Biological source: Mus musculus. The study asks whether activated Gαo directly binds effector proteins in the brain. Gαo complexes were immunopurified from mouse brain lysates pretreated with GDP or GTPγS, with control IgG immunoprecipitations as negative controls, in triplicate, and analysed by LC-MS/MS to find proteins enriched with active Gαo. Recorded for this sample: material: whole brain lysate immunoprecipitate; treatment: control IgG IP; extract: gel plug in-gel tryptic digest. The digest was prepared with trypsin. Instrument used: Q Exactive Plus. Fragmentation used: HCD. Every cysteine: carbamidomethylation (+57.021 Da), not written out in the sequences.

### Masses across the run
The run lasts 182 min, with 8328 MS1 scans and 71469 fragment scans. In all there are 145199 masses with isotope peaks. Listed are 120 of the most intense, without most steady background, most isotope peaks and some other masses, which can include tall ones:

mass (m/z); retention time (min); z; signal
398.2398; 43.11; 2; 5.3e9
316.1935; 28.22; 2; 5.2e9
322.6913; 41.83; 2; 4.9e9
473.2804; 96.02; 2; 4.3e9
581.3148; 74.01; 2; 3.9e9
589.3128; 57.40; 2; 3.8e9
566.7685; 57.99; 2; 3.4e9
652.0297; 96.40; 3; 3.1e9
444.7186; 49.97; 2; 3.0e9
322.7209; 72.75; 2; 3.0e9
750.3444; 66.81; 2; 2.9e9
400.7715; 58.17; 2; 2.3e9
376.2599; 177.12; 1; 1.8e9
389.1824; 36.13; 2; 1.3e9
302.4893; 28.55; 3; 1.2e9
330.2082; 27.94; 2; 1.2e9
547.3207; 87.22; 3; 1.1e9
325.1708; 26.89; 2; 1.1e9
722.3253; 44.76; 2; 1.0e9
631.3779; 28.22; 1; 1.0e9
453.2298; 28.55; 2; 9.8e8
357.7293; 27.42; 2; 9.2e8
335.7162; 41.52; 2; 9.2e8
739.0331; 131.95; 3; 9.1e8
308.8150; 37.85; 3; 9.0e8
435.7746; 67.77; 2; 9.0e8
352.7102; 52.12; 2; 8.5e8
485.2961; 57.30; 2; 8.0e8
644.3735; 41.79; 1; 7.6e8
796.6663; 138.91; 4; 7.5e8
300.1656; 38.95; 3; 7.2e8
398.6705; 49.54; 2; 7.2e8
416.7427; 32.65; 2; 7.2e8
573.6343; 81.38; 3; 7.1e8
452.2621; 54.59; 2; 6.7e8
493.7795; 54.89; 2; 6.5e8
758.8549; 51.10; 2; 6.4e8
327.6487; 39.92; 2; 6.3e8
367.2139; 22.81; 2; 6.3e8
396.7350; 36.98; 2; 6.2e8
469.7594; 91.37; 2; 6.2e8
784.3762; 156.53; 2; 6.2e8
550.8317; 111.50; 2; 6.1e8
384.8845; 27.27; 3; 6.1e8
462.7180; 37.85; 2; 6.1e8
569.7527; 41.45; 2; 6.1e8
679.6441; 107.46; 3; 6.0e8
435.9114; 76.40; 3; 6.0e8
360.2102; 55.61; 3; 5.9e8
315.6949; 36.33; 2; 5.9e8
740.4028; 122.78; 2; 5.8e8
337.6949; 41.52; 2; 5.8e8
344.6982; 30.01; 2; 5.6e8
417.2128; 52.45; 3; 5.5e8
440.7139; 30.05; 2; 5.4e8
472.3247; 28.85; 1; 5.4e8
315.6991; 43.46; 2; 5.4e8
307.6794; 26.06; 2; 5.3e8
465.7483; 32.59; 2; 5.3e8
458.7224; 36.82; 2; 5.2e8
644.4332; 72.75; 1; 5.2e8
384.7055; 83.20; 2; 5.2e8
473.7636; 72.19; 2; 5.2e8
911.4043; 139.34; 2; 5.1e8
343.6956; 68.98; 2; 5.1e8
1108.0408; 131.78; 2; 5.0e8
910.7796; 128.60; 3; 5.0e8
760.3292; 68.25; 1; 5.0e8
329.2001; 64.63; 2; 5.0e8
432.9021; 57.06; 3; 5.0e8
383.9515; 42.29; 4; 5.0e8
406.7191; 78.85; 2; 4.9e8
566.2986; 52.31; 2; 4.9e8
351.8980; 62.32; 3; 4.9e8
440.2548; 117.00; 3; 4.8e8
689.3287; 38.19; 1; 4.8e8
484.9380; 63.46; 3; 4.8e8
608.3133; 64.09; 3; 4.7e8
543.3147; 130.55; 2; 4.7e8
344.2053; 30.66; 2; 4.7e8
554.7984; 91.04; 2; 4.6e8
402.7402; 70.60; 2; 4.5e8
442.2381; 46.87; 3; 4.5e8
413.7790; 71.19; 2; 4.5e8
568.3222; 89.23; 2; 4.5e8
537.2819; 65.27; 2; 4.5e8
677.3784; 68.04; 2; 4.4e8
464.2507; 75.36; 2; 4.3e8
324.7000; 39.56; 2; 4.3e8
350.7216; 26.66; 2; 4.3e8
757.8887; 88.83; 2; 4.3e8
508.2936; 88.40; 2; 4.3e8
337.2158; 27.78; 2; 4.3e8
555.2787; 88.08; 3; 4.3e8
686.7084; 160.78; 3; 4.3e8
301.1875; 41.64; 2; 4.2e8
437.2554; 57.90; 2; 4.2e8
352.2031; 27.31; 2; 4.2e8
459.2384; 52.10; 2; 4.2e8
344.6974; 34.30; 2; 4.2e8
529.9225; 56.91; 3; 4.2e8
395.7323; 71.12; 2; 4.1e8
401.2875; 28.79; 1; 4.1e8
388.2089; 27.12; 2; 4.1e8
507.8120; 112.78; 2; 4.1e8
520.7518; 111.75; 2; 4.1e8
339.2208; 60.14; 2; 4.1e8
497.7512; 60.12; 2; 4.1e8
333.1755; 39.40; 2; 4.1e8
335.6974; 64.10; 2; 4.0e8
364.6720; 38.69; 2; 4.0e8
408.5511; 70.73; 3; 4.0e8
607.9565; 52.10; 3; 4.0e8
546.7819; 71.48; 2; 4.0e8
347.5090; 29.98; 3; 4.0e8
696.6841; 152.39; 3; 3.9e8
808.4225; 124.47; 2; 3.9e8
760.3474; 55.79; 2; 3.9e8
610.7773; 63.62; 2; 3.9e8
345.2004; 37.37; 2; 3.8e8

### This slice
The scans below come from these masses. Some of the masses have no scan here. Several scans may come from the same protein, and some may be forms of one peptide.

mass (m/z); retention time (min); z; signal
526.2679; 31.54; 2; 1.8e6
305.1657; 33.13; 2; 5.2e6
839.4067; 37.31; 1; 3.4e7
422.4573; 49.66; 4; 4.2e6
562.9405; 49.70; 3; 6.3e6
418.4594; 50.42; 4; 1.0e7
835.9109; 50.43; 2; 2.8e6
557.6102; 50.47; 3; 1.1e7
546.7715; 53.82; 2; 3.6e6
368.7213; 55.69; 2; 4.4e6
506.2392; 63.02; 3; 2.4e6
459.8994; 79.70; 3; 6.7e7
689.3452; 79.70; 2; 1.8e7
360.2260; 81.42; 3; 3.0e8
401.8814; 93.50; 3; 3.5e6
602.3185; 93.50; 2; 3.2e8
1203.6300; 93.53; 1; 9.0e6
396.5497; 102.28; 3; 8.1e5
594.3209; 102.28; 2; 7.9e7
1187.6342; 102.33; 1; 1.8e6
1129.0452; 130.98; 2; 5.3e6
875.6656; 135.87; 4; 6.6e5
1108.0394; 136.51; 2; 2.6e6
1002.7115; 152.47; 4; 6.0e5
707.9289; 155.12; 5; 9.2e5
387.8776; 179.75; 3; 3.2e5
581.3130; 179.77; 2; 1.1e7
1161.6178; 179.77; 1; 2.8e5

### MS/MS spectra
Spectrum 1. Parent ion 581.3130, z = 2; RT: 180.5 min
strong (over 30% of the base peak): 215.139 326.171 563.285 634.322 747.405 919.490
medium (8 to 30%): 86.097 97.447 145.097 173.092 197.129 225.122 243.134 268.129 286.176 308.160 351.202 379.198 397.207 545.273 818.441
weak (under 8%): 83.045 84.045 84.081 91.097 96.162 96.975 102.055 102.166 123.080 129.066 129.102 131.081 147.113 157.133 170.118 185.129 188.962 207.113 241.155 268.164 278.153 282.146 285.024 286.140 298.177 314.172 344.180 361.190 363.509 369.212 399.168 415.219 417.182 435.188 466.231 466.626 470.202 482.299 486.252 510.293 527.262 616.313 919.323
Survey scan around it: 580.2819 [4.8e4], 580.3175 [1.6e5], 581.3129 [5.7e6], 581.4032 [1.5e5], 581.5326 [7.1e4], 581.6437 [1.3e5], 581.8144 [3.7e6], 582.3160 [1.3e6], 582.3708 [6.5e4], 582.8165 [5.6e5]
Candidates, best first:
1. EITALAPSTMK - near certain, 99%
Fragment assignments: a2 (215.139), y5 (563.285), y6 (634.322), y9 (919.490), y7 (747.405), b3-18 (326.171), y3 (379.198), imm(L/I) (86.097), y8 (818.441), b4-18 (397.207), b2 (243.134), int(TA) (173.092), int(TA-28) (145.097), int(ITA) (286.176), b2-18 (225.122), int(PST-18) (268.129), y5-18 (545.273), a1 (102.055), int(AL) (185.129), y2 (278.153), int(AL-28) (157.133), b4 (415.219), imm(E-18) (84.045), y4 (466.231), y6-18 (616.313), int(PST) (286.140), int(PSTM) (417.182), y1 (147.113), b3 (344.180), int(LAPS) (369.212), y5^2 (282.146), b5-18 (510.293), y1-18 (129.102), imm(K-17) (84.081), y3-18 (361.190), int(ITA-18) (268.164)

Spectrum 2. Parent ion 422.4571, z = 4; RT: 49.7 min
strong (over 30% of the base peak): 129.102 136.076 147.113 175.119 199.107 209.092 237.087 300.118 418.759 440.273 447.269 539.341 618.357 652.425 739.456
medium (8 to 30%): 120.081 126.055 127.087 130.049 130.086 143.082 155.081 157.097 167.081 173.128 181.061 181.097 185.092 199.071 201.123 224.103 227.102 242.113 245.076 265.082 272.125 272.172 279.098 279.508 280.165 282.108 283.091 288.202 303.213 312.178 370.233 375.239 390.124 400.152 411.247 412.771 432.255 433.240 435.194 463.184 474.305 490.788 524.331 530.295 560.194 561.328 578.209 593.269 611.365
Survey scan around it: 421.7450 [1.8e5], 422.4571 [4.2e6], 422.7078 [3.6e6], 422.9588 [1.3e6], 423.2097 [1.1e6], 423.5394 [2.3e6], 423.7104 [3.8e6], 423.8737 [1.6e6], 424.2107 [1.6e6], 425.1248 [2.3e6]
Candidates, best first:
1. (+42.01)-QEYDESGPSIVHRK - very likely, 85%
Fragment assignments: y4 (539.341), imm(Y) (136.076), y3 (440.273), y6 (739.456), y7^2 (418.759), y8^2 (447.269), y1-18 (129.102), y5 (652.425), b2 (300.118), y1 (147.113), b4 (578.209), int(GP-28) (127.087), int(SI-28) (173.128), int(YD) (279.098), y2 (303.213), int(PS) (185.092), b2-18 (282.108), y9^2 (490.788), int(GP) (155.081), b4-18 (560.194), y1-17 (130.086), b2-17 (283.091), int(SGP) (242.113), int(PS-28) (157.097), y6^2 (370.233), int(PS-18) (167.081), int(SGP-18) (224.103), int(SI) (201.123), b3 (463.184), a2 (272.125), int(DE) (245.076), y7^3 (279.508), a1 (143.082)

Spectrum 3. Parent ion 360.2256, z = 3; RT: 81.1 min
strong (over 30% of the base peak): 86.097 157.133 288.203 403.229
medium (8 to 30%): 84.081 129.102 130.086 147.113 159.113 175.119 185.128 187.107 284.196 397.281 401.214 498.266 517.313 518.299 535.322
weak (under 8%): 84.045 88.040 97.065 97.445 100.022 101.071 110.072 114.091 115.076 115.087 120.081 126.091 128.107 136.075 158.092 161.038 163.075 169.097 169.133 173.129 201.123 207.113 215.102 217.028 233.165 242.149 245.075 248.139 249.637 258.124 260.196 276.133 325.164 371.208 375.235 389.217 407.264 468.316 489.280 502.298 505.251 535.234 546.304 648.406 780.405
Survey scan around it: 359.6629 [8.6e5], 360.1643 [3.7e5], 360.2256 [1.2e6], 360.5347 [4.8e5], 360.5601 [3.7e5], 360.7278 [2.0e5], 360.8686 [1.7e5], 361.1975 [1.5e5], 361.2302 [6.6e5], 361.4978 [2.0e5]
Candidates, best first:
1. (+42.01)-IKIIAPPER - likely, 80%
2. IK(+42.01)IIAPPER - long shot, 10%
Fragment assignments for the leading candidate: imm(L/I) (86.097), y1 (175.119), y3 (401.214), b2 (284.196), imm(K-17) (84.081), b3 (397.281), y4 (498.266), a1 (128.107), imm(E-18) (84.045), y4^2 (249.637), y1-17 (158.092)

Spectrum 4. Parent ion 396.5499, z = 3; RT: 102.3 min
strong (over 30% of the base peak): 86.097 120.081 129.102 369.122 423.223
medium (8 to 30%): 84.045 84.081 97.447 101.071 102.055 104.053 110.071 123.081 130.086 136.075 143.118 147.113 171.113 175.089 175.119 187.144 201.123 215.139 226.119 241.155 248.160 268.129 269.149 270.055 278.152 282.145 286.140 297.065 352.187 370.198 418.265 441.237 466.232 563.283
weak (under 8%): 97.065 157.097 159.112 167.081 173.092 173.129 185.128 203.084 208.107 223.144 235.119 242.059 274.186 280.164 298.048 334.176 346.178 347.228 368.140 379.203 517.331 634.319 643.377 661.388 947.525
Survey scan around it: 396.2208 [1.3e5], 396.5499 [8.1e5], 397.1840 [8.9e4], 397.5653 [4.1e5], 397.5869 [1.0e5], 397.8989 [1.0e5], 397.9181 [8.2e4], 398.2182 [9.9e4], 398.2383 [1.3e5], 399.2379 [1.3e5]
Against scan 1, the neutral mass is about 26.02 Da heavier. Shared peaks include scan 1's y1, y2, y3, y4, y5, y5^2 and y6. Shifted by that mass: scan 1's b2 to 269.149, b3 to 370.198, b4 to 441.237.
Candidates, best first:
1. (+26.02)-EITALAPSTMK - very likely, 90%
Fragment assignments: imm(L/I) (86.097), y1-18 (129.102), b4-18 (423.223), y5 (563.283), imm(K-17) (84.081), b3-18 (352.187), b4 (441.237), y1 (147.113), b2 (269.149), a2 (241.155), b3 (370.198), imm(M) (104.053), y1-17 (130.086), y4 (466.232), imm(E-18) (84.045), int(PST) (286.140), y5^2 (282.145), int(PST-18) (268.129), y2 (278.152), imm(E) (102.055), y3 (379.203), y6 (634.319)

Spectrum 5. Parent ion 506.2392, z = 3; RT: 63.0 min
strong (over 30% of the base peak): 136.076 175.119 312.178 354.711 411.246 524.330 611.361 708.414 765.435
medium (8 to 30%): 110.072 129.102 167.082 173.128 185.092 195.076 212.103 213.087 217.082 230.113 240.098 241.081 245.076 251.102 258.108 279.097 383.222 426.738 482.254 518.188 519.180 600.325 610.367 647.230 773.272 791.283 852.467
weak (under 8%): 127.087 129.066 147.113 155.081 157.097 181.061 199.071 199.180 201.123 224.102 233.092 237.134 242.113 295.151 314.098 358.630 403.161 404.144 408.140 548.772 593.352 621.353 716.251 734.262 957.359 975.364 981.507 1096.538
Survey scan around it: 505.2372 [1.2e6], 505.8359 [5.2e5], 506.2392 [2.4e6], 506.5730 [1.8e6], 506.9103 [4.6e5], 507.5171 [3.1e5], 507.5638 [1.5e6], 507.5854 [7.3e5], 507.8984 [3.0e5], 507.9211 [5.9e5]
Candidates, best first:
1. QEYDESGPSIVHR - near certain, 99%
Fragment assignments: imm(Y) (136.076), y3 (411.246), y5 (611.361), y1 (175.119), y6 (708.414), y4 (524.330), y2 (312.178), y6^2 (354.711), y7 (765.435), b4-18 (518.188), int(YD) (279.097), y8 (852.467), b7-18 (791.283), int(DE) (245.076), y7^2 (383.222), b5-18 (647.230), b2-18 (240.098), imm(H) (110.072), int(ES) (217.082), a2 (230.113), y8^2 (426.738), b2-17 (241.081), int(SI-28) (173.128), int(PS-18) (167.082), int(PS) (185.092), y9-18^2 (482.254), b2 (258.108), int(YD-28) (251.102), int(PS-28) (157.097), b3-18 (403.161), int(GP-28) (127.087), int(EYD) (408.140), b6-18 (734.262), int(GP) (155.081), int(VH) (237.134), y2-17 (295.151), int(SGP-18) (224.102), b3-17 (404.144), int(ES-18) (199.071), y9 (981.507), y10^2 (548.772), int(SGP) (242.113), b9-18 (975.364), y10 (1096.538), y5-18 (593.352), int(SI) (201.123)

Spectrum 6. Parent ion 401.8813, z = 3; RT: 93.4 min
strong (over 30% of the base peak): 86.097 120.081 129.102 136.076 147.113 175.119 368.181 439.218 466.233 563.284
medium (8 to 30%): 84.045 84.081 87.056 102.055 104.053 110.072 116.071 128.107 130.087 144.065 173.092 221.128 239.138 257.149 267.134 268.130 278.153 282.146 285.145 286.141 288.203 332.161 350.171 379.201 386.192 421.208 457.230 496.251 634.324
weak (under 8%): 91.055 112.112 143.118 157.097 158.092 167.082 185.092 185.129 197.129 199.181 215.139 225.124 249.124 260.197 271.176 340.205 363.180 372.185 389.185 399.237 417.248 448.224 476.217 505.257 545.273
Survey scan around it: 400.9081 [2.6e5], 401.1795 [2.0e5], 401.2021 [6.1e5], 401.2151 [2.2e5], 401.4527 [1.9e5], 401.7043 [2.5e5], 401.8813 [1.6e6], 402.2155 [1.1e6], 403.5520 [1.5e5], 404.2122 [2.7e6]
Relative to scan 1, this peptide measures about 42.01 Da heavier. Recurring here: scan 1's y1, y2, y3, y4, y5, y5^2 and y6. Moved by the same mass: that scan's b2 to 285.145, b3 to 386.192, b4 to 457.230.
Candidates, best first:
1. (+42.01)-EITALAPSTMK - very likely, 90%
Fragment assignments: imm(L/I) (86.097), y5 (563.284), b4-18 (439.218), b3-18 (368.181), y4 (466.233), y1 (147.113), y1-18 (129.102), b3 (386.192), y5^2 (282.146), a2 (257.149), imm(K-17) (84.081), int(PST) (286.141), b2 (285.145), int(PST-18) (268.130), b4 (457.230), y2 (278.153), y3 (379.201), b2-18 (267.134), y1-17 (130.087), imm(E) (102.055), imm(E-18) (84.045), int(TA) (173.092), imm(M) (104.053), a1 (144.065), y6 (634.324), int(PS) (185.092), y5-18 (545.273), int(PS-18) (167.082), int(PS-28) (157.097), int(IT) (215.139), int(IT-18) (197.129), y4-18 (448.224), int(AL) (185.129)

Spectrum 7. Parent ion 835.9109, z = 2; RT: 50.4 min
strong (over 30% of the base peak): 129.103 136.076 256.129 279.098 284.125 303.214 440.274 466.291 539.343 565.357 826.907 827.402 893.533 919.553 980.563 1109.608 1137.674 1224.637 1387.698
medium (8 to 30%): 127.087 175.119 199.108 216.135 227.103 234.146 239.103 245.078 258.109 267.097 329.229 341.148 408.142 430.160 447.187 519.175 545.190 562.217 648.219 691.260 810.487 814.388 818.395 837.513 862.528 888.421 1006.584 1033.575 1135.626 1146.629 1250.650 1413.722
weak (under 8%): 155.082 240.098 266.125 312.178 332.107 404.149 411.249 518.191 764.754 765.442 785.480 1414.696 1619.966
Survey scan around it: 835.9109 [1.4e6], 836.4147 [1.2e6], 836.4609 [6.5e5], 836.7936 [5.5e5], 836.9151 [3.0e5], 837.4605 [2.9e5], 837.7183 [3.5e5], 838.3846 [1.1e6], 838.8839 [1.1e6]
Against scan 2, this peptide measures about 15.99 Da lighter. The peaks in common include that scan's y2, y3 and y4. Moved by the same mass: that scan's b2 to 284.125, b3 to 447.187, b4 to 562.217.
Candidates, best first:
1. (+26.02)-QEYDESGPSIVHRK - very likely, 85%
Fragment assignments: b2 (284.125), prec-17^2 (827.402), a2 (256.129), y1-18 (129.103), y12 (1387.698), y9 (980.563), imm(Y) (136.076), y8 (893.533), y3 (440.274), y4 (539.343), y10 (1109.608), y11 (1224.637), y2 (303.214), prec-18^2 (826.907), int(YD) (279.098), int(DE) (245.078), a1 (127.087), b5 (691.260), b4 (562.217), b3 (447.187), b4-17 (545.190), b3-17 (430.160), b2-17 (267.097), int(EYD) (408.142), int(DES) (332.107), b1 (155.082)

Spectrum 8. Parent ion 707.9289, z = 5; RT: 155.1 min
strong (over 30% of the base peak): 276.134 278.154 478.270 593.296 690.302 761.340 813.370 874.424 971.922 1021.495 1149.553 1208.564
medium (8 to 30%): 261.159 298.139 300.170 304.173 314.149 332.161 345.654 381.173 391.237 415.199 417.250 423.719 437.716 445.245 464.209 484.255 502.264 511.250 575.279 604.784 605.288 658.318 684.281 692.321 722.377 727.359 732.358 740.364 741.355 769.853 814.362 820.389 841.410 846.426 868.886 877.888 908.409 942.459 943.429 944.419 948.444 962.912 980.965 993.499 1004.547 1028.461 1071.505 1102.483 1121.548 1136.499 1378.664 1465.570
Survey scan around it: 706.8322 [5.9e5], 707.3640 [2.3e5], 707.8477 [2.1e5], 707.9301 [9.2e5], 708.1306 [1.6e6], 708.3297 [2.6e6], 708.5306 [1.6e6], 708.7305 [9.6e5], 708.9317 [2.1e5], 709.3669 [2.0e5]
Candidates, best first:
1. FRCPEALFQPSFLGMESCGIHETTFN(+0.98)SIMK - near certain, 99%
Fragment assignments: b7 (874.424), b6 (761.340), b9 (1149.553), y4 (478.270), b8 (1021.495), y17^2 (971.922), int(FQ) (276.134), y5 (593.296), y2 (278.154), b5 (690.302), y14^2 (813.370), y10 (1208.564), y15^2 (877.888), y9 (1071.505), int(PSF) (332.161), y8 (942.459), int(PSF-18) (314.149), a7 (846.426), b9^2 (575.279), y6 (740.364), b7^2 (437.716), b3 (464.209), b8^2 (511.250), y7 (841.410), y20-18^2 (1136.499), y3 (391.237), y18^2 (1028.461), b6^2 (381.173), y10^2+i (605.288), y10^2 (604.784), b5^2 (345.654), int(PSFLG) (502.264), int(LF) (261.159), y12 (1378.664), y13^2 (769.853), a8 (993.499), b11-18^2 (658.318), y15-18^2 (868.886), y17-18^2 (962.912), int(PEA) (298.139), int(PSFL) (445.245)

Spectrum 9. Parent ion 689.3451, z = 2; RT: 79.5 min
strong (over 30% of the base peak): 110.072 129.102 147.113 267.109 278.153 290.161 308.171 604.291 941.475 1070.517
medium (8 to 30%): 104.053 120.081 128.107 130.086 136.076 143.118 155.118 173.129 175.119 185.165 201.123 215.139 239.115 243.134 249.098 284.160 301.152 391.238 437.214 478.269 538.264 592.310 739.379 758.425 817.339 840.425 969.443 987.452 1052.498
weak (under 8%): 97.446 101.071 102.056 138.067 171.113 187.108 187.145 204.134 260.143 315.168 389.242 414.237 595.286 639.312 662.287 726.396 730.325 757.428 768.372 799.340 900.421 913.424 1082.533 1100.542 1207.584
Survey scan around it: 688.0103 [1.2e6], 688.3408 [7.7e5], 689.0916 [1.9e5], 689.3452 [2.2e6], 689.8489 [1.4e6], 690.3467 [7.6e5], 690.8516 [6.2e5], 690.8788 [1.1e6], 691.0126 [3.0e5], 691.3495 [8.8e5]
Relative to scan 8, the neutral mass is about 2157.93 Da lighter. Recurring here: that scan's y2, y3 and y4.
Candidates, best first:
1. GIHETTFNSIMK - near certain, 99%
Fragment assignments: imm(H) (110.072), y2 (278.153), y1-18 (129.102), y1 (147.113), b3 (308.171), b3-18 (290.161), y8 (941.475), y9 (1070.517), int(HE) (267.109), y10^2 (604.291), y1-17 (130.086), a2 (143.118), b9 (987.452), y7 (840.425), b4 (437.214), imm(M) (104.053), b9-18 (969.443), int(SI-28) (173.129), b5 (538.264), imm(F) (120.081), y4 (478.269), int(HE-28) (239.115), int(HE-18) (249.098), y6 (739.379), y9-18 (1052.498), y3 (391.238), y5 (592.310), int(SI) (201.123), b2 (171.113), y10-18^2 (595.286), y2-18 (260.143), y10 (1207.584), int(NSI) (315.168), b10-18 (1082.533), b6 (639.312), b8 (900.421), imm(E) (102.056), b10 (1100.542), b7-18 (768.372)

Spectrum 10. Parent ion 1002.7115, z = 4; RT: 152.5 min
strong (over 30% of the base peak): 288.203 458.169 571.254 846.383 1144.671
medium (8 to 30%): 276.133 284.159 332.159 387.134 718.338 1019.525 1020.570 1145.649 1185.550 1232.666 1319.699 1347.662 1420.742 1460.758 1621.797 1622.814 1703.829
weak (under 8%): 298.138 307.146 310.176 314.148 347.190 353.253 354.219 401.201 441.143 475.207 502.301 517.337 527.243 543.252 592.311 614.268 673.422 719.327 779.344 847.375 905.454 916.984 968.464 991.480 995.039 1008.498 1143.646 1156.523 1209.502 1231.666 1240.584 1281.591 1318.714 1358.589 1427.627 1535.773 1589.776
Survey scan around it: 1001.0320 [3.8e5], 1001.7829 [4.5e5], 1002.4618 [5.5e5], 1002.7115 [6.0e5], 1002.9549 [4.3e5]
Candidates, best first:
1. CPEALFQPSFLGMESCGIHETTFNSIM(+15.99)KCDVDIR as its M+2 isotope - very likely, 85%
2. CPEALFQPSFLGM(+15.99)ESCGIHETTFNSIMKCDVDIR as its M+2 isotope - long shot, 5%
Fragment assignments for the leading candidate: y2 (288.203), b5 (571.254), b7 (846.383), b4 (458.169), b3 (387.134), b12 (1347.662), int(PSF) (332.159), y4 (502.301), y23^2 (1358.589), y19^2 (1156.523), y7 (905.454), int(PSF-18) (314.148), int(PEA) (298.138)

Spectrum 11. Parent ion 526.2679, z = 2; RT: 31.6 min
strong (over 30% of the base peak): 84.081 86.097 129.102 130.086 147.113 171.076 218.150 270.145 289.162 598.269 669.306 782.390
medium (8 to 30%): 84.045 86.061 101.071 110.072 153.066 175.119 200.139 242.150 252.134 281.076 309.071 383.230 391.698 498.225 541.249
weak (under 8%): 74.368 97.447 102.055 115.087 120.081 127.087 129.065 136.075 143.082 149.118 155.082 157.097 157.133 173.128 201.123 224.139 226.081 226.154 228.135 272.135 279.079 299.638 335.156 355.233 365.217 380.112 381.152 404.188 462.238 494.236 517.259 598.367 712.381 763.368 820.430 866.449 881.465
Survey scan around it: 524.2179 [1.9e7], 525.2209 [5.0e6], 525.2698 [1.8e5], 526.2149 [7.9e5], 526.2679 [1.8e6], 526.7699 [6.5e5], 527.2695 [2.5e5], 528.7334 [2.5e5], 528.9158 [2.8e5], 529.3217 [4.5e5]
Candidates, best first:
1. (+42.01)-AGVLAGHDNR - toss-up, 55%
Fragment assignments: int(GV-28) (129.102), y6 (669.306), b2 (171.076), y5 (598.269), b3 (270.145), y7 (782.390), y2 (289.162), imm(L/I) (86.097), a3 (242.150), b4 (383.230), b2-18 (153.066), y1 (175.119), b3-18 (252.134), imm(H) (110.072), y4 (541.249), y7^2 (391.698), int(AG-28) (101.071), a1 (86.061), a2 (143.082), y8 (881.465), y3 (404.188), y6^2 (335.156), y2-17 (272.135), b4-18 (365.217), y5^2 (299.638), prec-18^2 (517.259), b8 (763.368), int(AG) (129.065), int(GV) (157.097), int(AGHD) (381.152), a4 (355.233)

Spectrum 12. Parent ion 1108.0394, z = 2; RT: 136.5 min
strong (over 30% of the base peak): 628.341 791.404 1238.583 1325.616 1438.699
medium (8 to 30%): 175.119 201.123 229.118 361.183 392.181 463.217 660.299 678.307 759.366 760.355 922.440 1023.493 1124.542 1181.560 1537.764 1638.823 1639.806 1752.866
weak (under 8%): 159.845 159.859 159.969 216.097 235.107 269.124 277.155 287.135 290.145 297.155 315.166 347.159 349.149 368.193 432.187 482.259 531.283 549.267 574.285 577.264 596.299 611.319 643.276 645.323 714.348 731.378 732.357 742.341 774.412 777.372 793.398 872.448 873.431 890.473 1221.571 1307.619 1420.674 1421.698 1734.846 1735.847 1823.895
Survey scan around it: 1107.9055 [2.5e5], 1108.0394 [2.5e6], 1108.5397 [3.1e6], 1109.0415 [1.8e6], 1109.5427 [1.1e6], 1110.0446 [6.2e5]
Candidates, best first:
1. DLYANTVLSGGTTMYPGIADR - toss-up, 50%
2. DLYANTVLSGGTTMYPGLADR - toss-up, 50%
Fragment assignments for the leading candidate: y6 (628.341), y14 (1438.699), y13 (1325.616), y12 (1238.583), y7 (791.404), y1 (175.119), y15 (1537.764), b3 (392.181), b6-18 (660.299), y3 (361.183), y11 (1181.560), y9 (1023.493), b7-17 (760.355), b7-18 (759.366), y16 (1638.823), b2 (229.118), y8 (922.440), b6 (678.307), y10 (1124.542), y17 (1752.866), b4 (463.217), a2 (201.123), b8-17 (873.431), y14-18 (1420.674), b7 (777.372), int(YAN) (349.149), y6-17 (611.319), y2 (290.145), int(ANT-18) (269.124), int(NT) (216.097), int(YA) (235.107), int(ANT) (287.135), b8-18 (872.448), y18 (1823.895), y5 (531.283), y17-17 (1735.847), int(NTV) (315.166), int(NTV-18) (297.155), int(LY) (277.155), y17-18 (1734.846), a5 (549.267), b5 (577.264)

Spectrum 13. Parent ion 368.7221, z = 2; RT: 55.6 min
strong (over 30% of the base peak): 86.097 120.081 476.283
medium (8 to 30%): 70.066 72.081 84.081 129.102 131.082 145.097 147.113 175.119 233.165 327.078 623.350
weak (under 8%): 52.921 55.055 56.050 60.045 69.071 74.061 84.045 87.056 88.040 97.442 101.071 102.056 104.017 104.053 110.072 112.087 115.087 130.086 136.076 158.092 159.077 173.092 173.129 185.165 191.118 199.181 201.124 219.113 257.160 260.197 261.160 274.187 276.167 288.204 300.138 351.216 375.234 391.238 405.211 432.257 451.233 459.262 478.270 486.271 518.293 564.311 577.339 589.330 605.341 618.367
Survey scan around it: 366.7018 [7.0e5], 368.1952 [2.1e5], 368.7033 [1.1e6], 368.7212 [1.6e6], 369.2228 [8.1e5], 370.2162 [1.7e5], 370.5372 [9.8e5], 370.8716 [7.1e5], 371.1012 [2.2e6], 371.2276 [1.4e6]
Candidates, best first: no confident match

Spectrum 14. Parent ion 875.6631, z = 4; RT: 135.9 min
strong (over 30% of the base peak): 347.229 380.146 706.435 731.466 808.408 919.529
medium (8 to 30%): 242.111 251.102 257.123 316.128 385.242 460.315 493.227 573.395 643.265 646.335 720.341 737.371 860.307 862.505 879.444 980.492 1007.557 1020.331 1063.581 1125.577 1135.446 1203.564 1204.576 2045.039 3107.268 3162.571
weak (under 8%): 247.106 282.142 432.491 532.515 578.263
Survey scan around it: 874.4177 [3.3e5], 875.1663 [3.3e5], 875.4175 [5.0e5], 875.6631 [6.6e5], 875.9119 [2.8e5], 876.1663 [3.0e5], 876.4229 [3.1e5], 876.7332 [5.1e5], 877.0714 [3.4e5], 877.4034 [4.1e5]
Candidates, best first: unidentified

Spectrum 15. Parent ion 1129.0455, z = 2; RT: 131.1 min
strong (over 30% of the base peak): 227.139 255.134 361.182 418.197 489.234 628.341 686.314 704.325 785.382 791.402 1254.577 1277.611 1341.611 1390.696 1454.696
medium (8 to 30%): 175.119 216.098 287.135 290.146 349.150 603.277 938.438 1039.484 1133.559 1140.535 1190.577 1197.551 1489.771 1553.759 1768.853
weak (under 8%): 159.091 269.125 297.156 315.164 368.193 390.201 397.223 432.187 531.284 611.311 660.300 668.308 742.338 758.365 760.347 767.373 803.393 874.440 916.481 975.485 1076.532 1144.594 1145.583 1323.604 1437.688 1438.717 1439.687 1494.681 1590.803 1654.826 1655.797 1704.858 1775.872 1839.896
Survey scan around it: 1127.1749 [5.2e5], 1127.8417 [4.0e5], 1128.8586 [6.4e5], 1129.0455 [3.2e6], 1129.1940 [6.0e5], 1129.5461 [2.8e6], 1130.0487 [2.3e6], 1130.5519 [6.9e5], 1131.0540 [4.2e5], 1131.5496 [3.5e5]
Candidates, best first:
1. (+26.02)-DLYANTVLSGGTTM(+15.99)YPGIADR - toss-up, 45%
2. (+26.02)-DLYANTVLSGGTTM(+15.99)YPGLADR - toss-up, 45%
Fragment assignments for the leading candidate: b6-18 (686.314), y6 (628.341), b2 (255.134), y14 (1454.696), b3 (418.197), b7-18 (785.382), y13 (1341.611), y14-64 (1390.696), y12 (1254.577), b6 (704.325), b4 (489.234), y13-64 (1277.611), a2 (227.139), y7 (791.402), y3 (361.182), y12-64 (1190.577), y1 (175.119), y15 (1553.759), b5 (603.277), y11 (1197.551), y15-64 (1489.771), y9 (1039.484), y2 (290.146), y11-64 (1133.559), int(NT) (216.098), int(YAN) (349.150), y17 (1768.853), int(ANT) (287.135), y10 (1140.535), y8 (938.438), y5 (531.284), b7 (803.393), int(ANT-18) (269.125), y17-64 (1704.858), y16-64 (1590.803), a3 (390.201), y8-64 (874.440), y13-18 (1323.604), int(NTV-18) (297.156), b8 (916.481), int(NTV) (315.164), y10-64 (1076.532), y9-64 (975.485), y6-17 (611.311), y18 (1839.896)

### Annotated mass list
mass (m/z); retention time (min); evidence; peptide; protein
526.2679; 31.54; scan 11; (+42.01)-AGVLAGHDNR (uncertain); Gnb1 (or a close relative), if the peptide is right
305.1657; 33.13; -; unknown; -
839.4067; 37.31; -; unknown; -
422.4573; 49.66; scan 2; (+42.01)-QEYDESGPSIVHRK; Actb (or a close relative)
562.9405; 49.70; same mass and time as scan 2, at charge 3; (+42.01)-QEYDESGPSIVHRK; Actb (or a close relative)
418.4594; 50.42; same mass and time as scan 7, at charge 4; (+26.02)-QEYDESGPSIVHRK; Actb (or a close relative)
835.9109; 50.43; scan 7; (+26.02)-QEYDESGPSIVHRK; Actb (or a close relative)
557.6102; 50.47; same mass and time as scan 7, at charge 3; (+26.02)-QEYDESGPSIVHRK; Actb (or a close relative)
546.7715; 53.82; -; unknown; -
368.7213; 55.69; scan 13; unknown; -
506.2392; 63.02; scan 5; QEYDESGPSIVHR; Actb (or a close relative)
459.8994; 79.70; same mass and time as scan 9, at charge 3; GIHETTFNSIMK; Actb (or a close relative)
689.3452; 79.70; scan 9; GIHETTFNSIMK; Actb (or a close relative)
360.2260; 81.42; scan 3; (+42.01)-IKIIAPPER (site uncertain); Actb (or a close relative)
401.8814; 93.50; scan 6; (+42.01)-EITALAPSTMK; Actb (or a close relative)
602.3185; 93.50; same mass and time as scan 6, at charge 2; (+42.01)-EITALAPSTMK; Actb (or a close relative)
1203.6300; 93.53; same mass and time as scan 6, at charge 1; (+42.01)-EITALAPSTMK; Actb (or a close relative)
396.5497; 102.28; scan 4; (+26.02)-EITALAPSTMK; Actb (or a close relative)
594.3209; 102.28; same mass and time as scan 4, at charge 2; (+26.02)-EITALAPSTMK; Actb (or a close relative)
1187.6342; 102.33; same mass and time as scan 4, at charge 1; (+26.02)-EITALAPSTMK; Actb (or a close relative)
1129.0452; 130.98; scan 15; (+26.02)-DLYANTVLSGGTTM(+15.99)YPGIADR (I or L uncertain); Actb (or a close relative)
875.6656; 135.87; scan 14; unknown; -
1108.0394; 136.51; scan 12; DLYANTVLSGGTTMYPGIADR (I or L uncertain); Actb (or a close relative)
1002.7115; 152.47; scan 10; CPEALFQPSFLGMESCGIHETTFNSIM(+15.99)KCDVDIR as its M+2 isotope (site uncertain); Actb (or a close relative)
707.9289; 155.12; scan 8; FRCPEALFQPSFLGMESCGIHETTFN(+0.98)SIMK; Actb (or a close relative)
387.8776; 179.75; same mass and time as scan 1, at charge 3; EITALAPSTMK; Actb (or a close relative)
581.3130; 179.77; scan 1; EITALAPSTMK; Actb (or a close relative)
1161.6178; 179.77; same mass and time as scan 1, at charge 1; EITALAPSTMK; Actb (or a close relative)

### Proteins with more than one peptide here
- Scans 1, 2, 3, 4, 5, 6, 7, 8, 9, 10, 12 and 15: 8 peptides of Actin, cytoplasmic 1 (Actb, P60710). These scans cover residues 255-290, 292-312, 316-335 and 360-373 of its 375 residues. Each could also come from a close relative.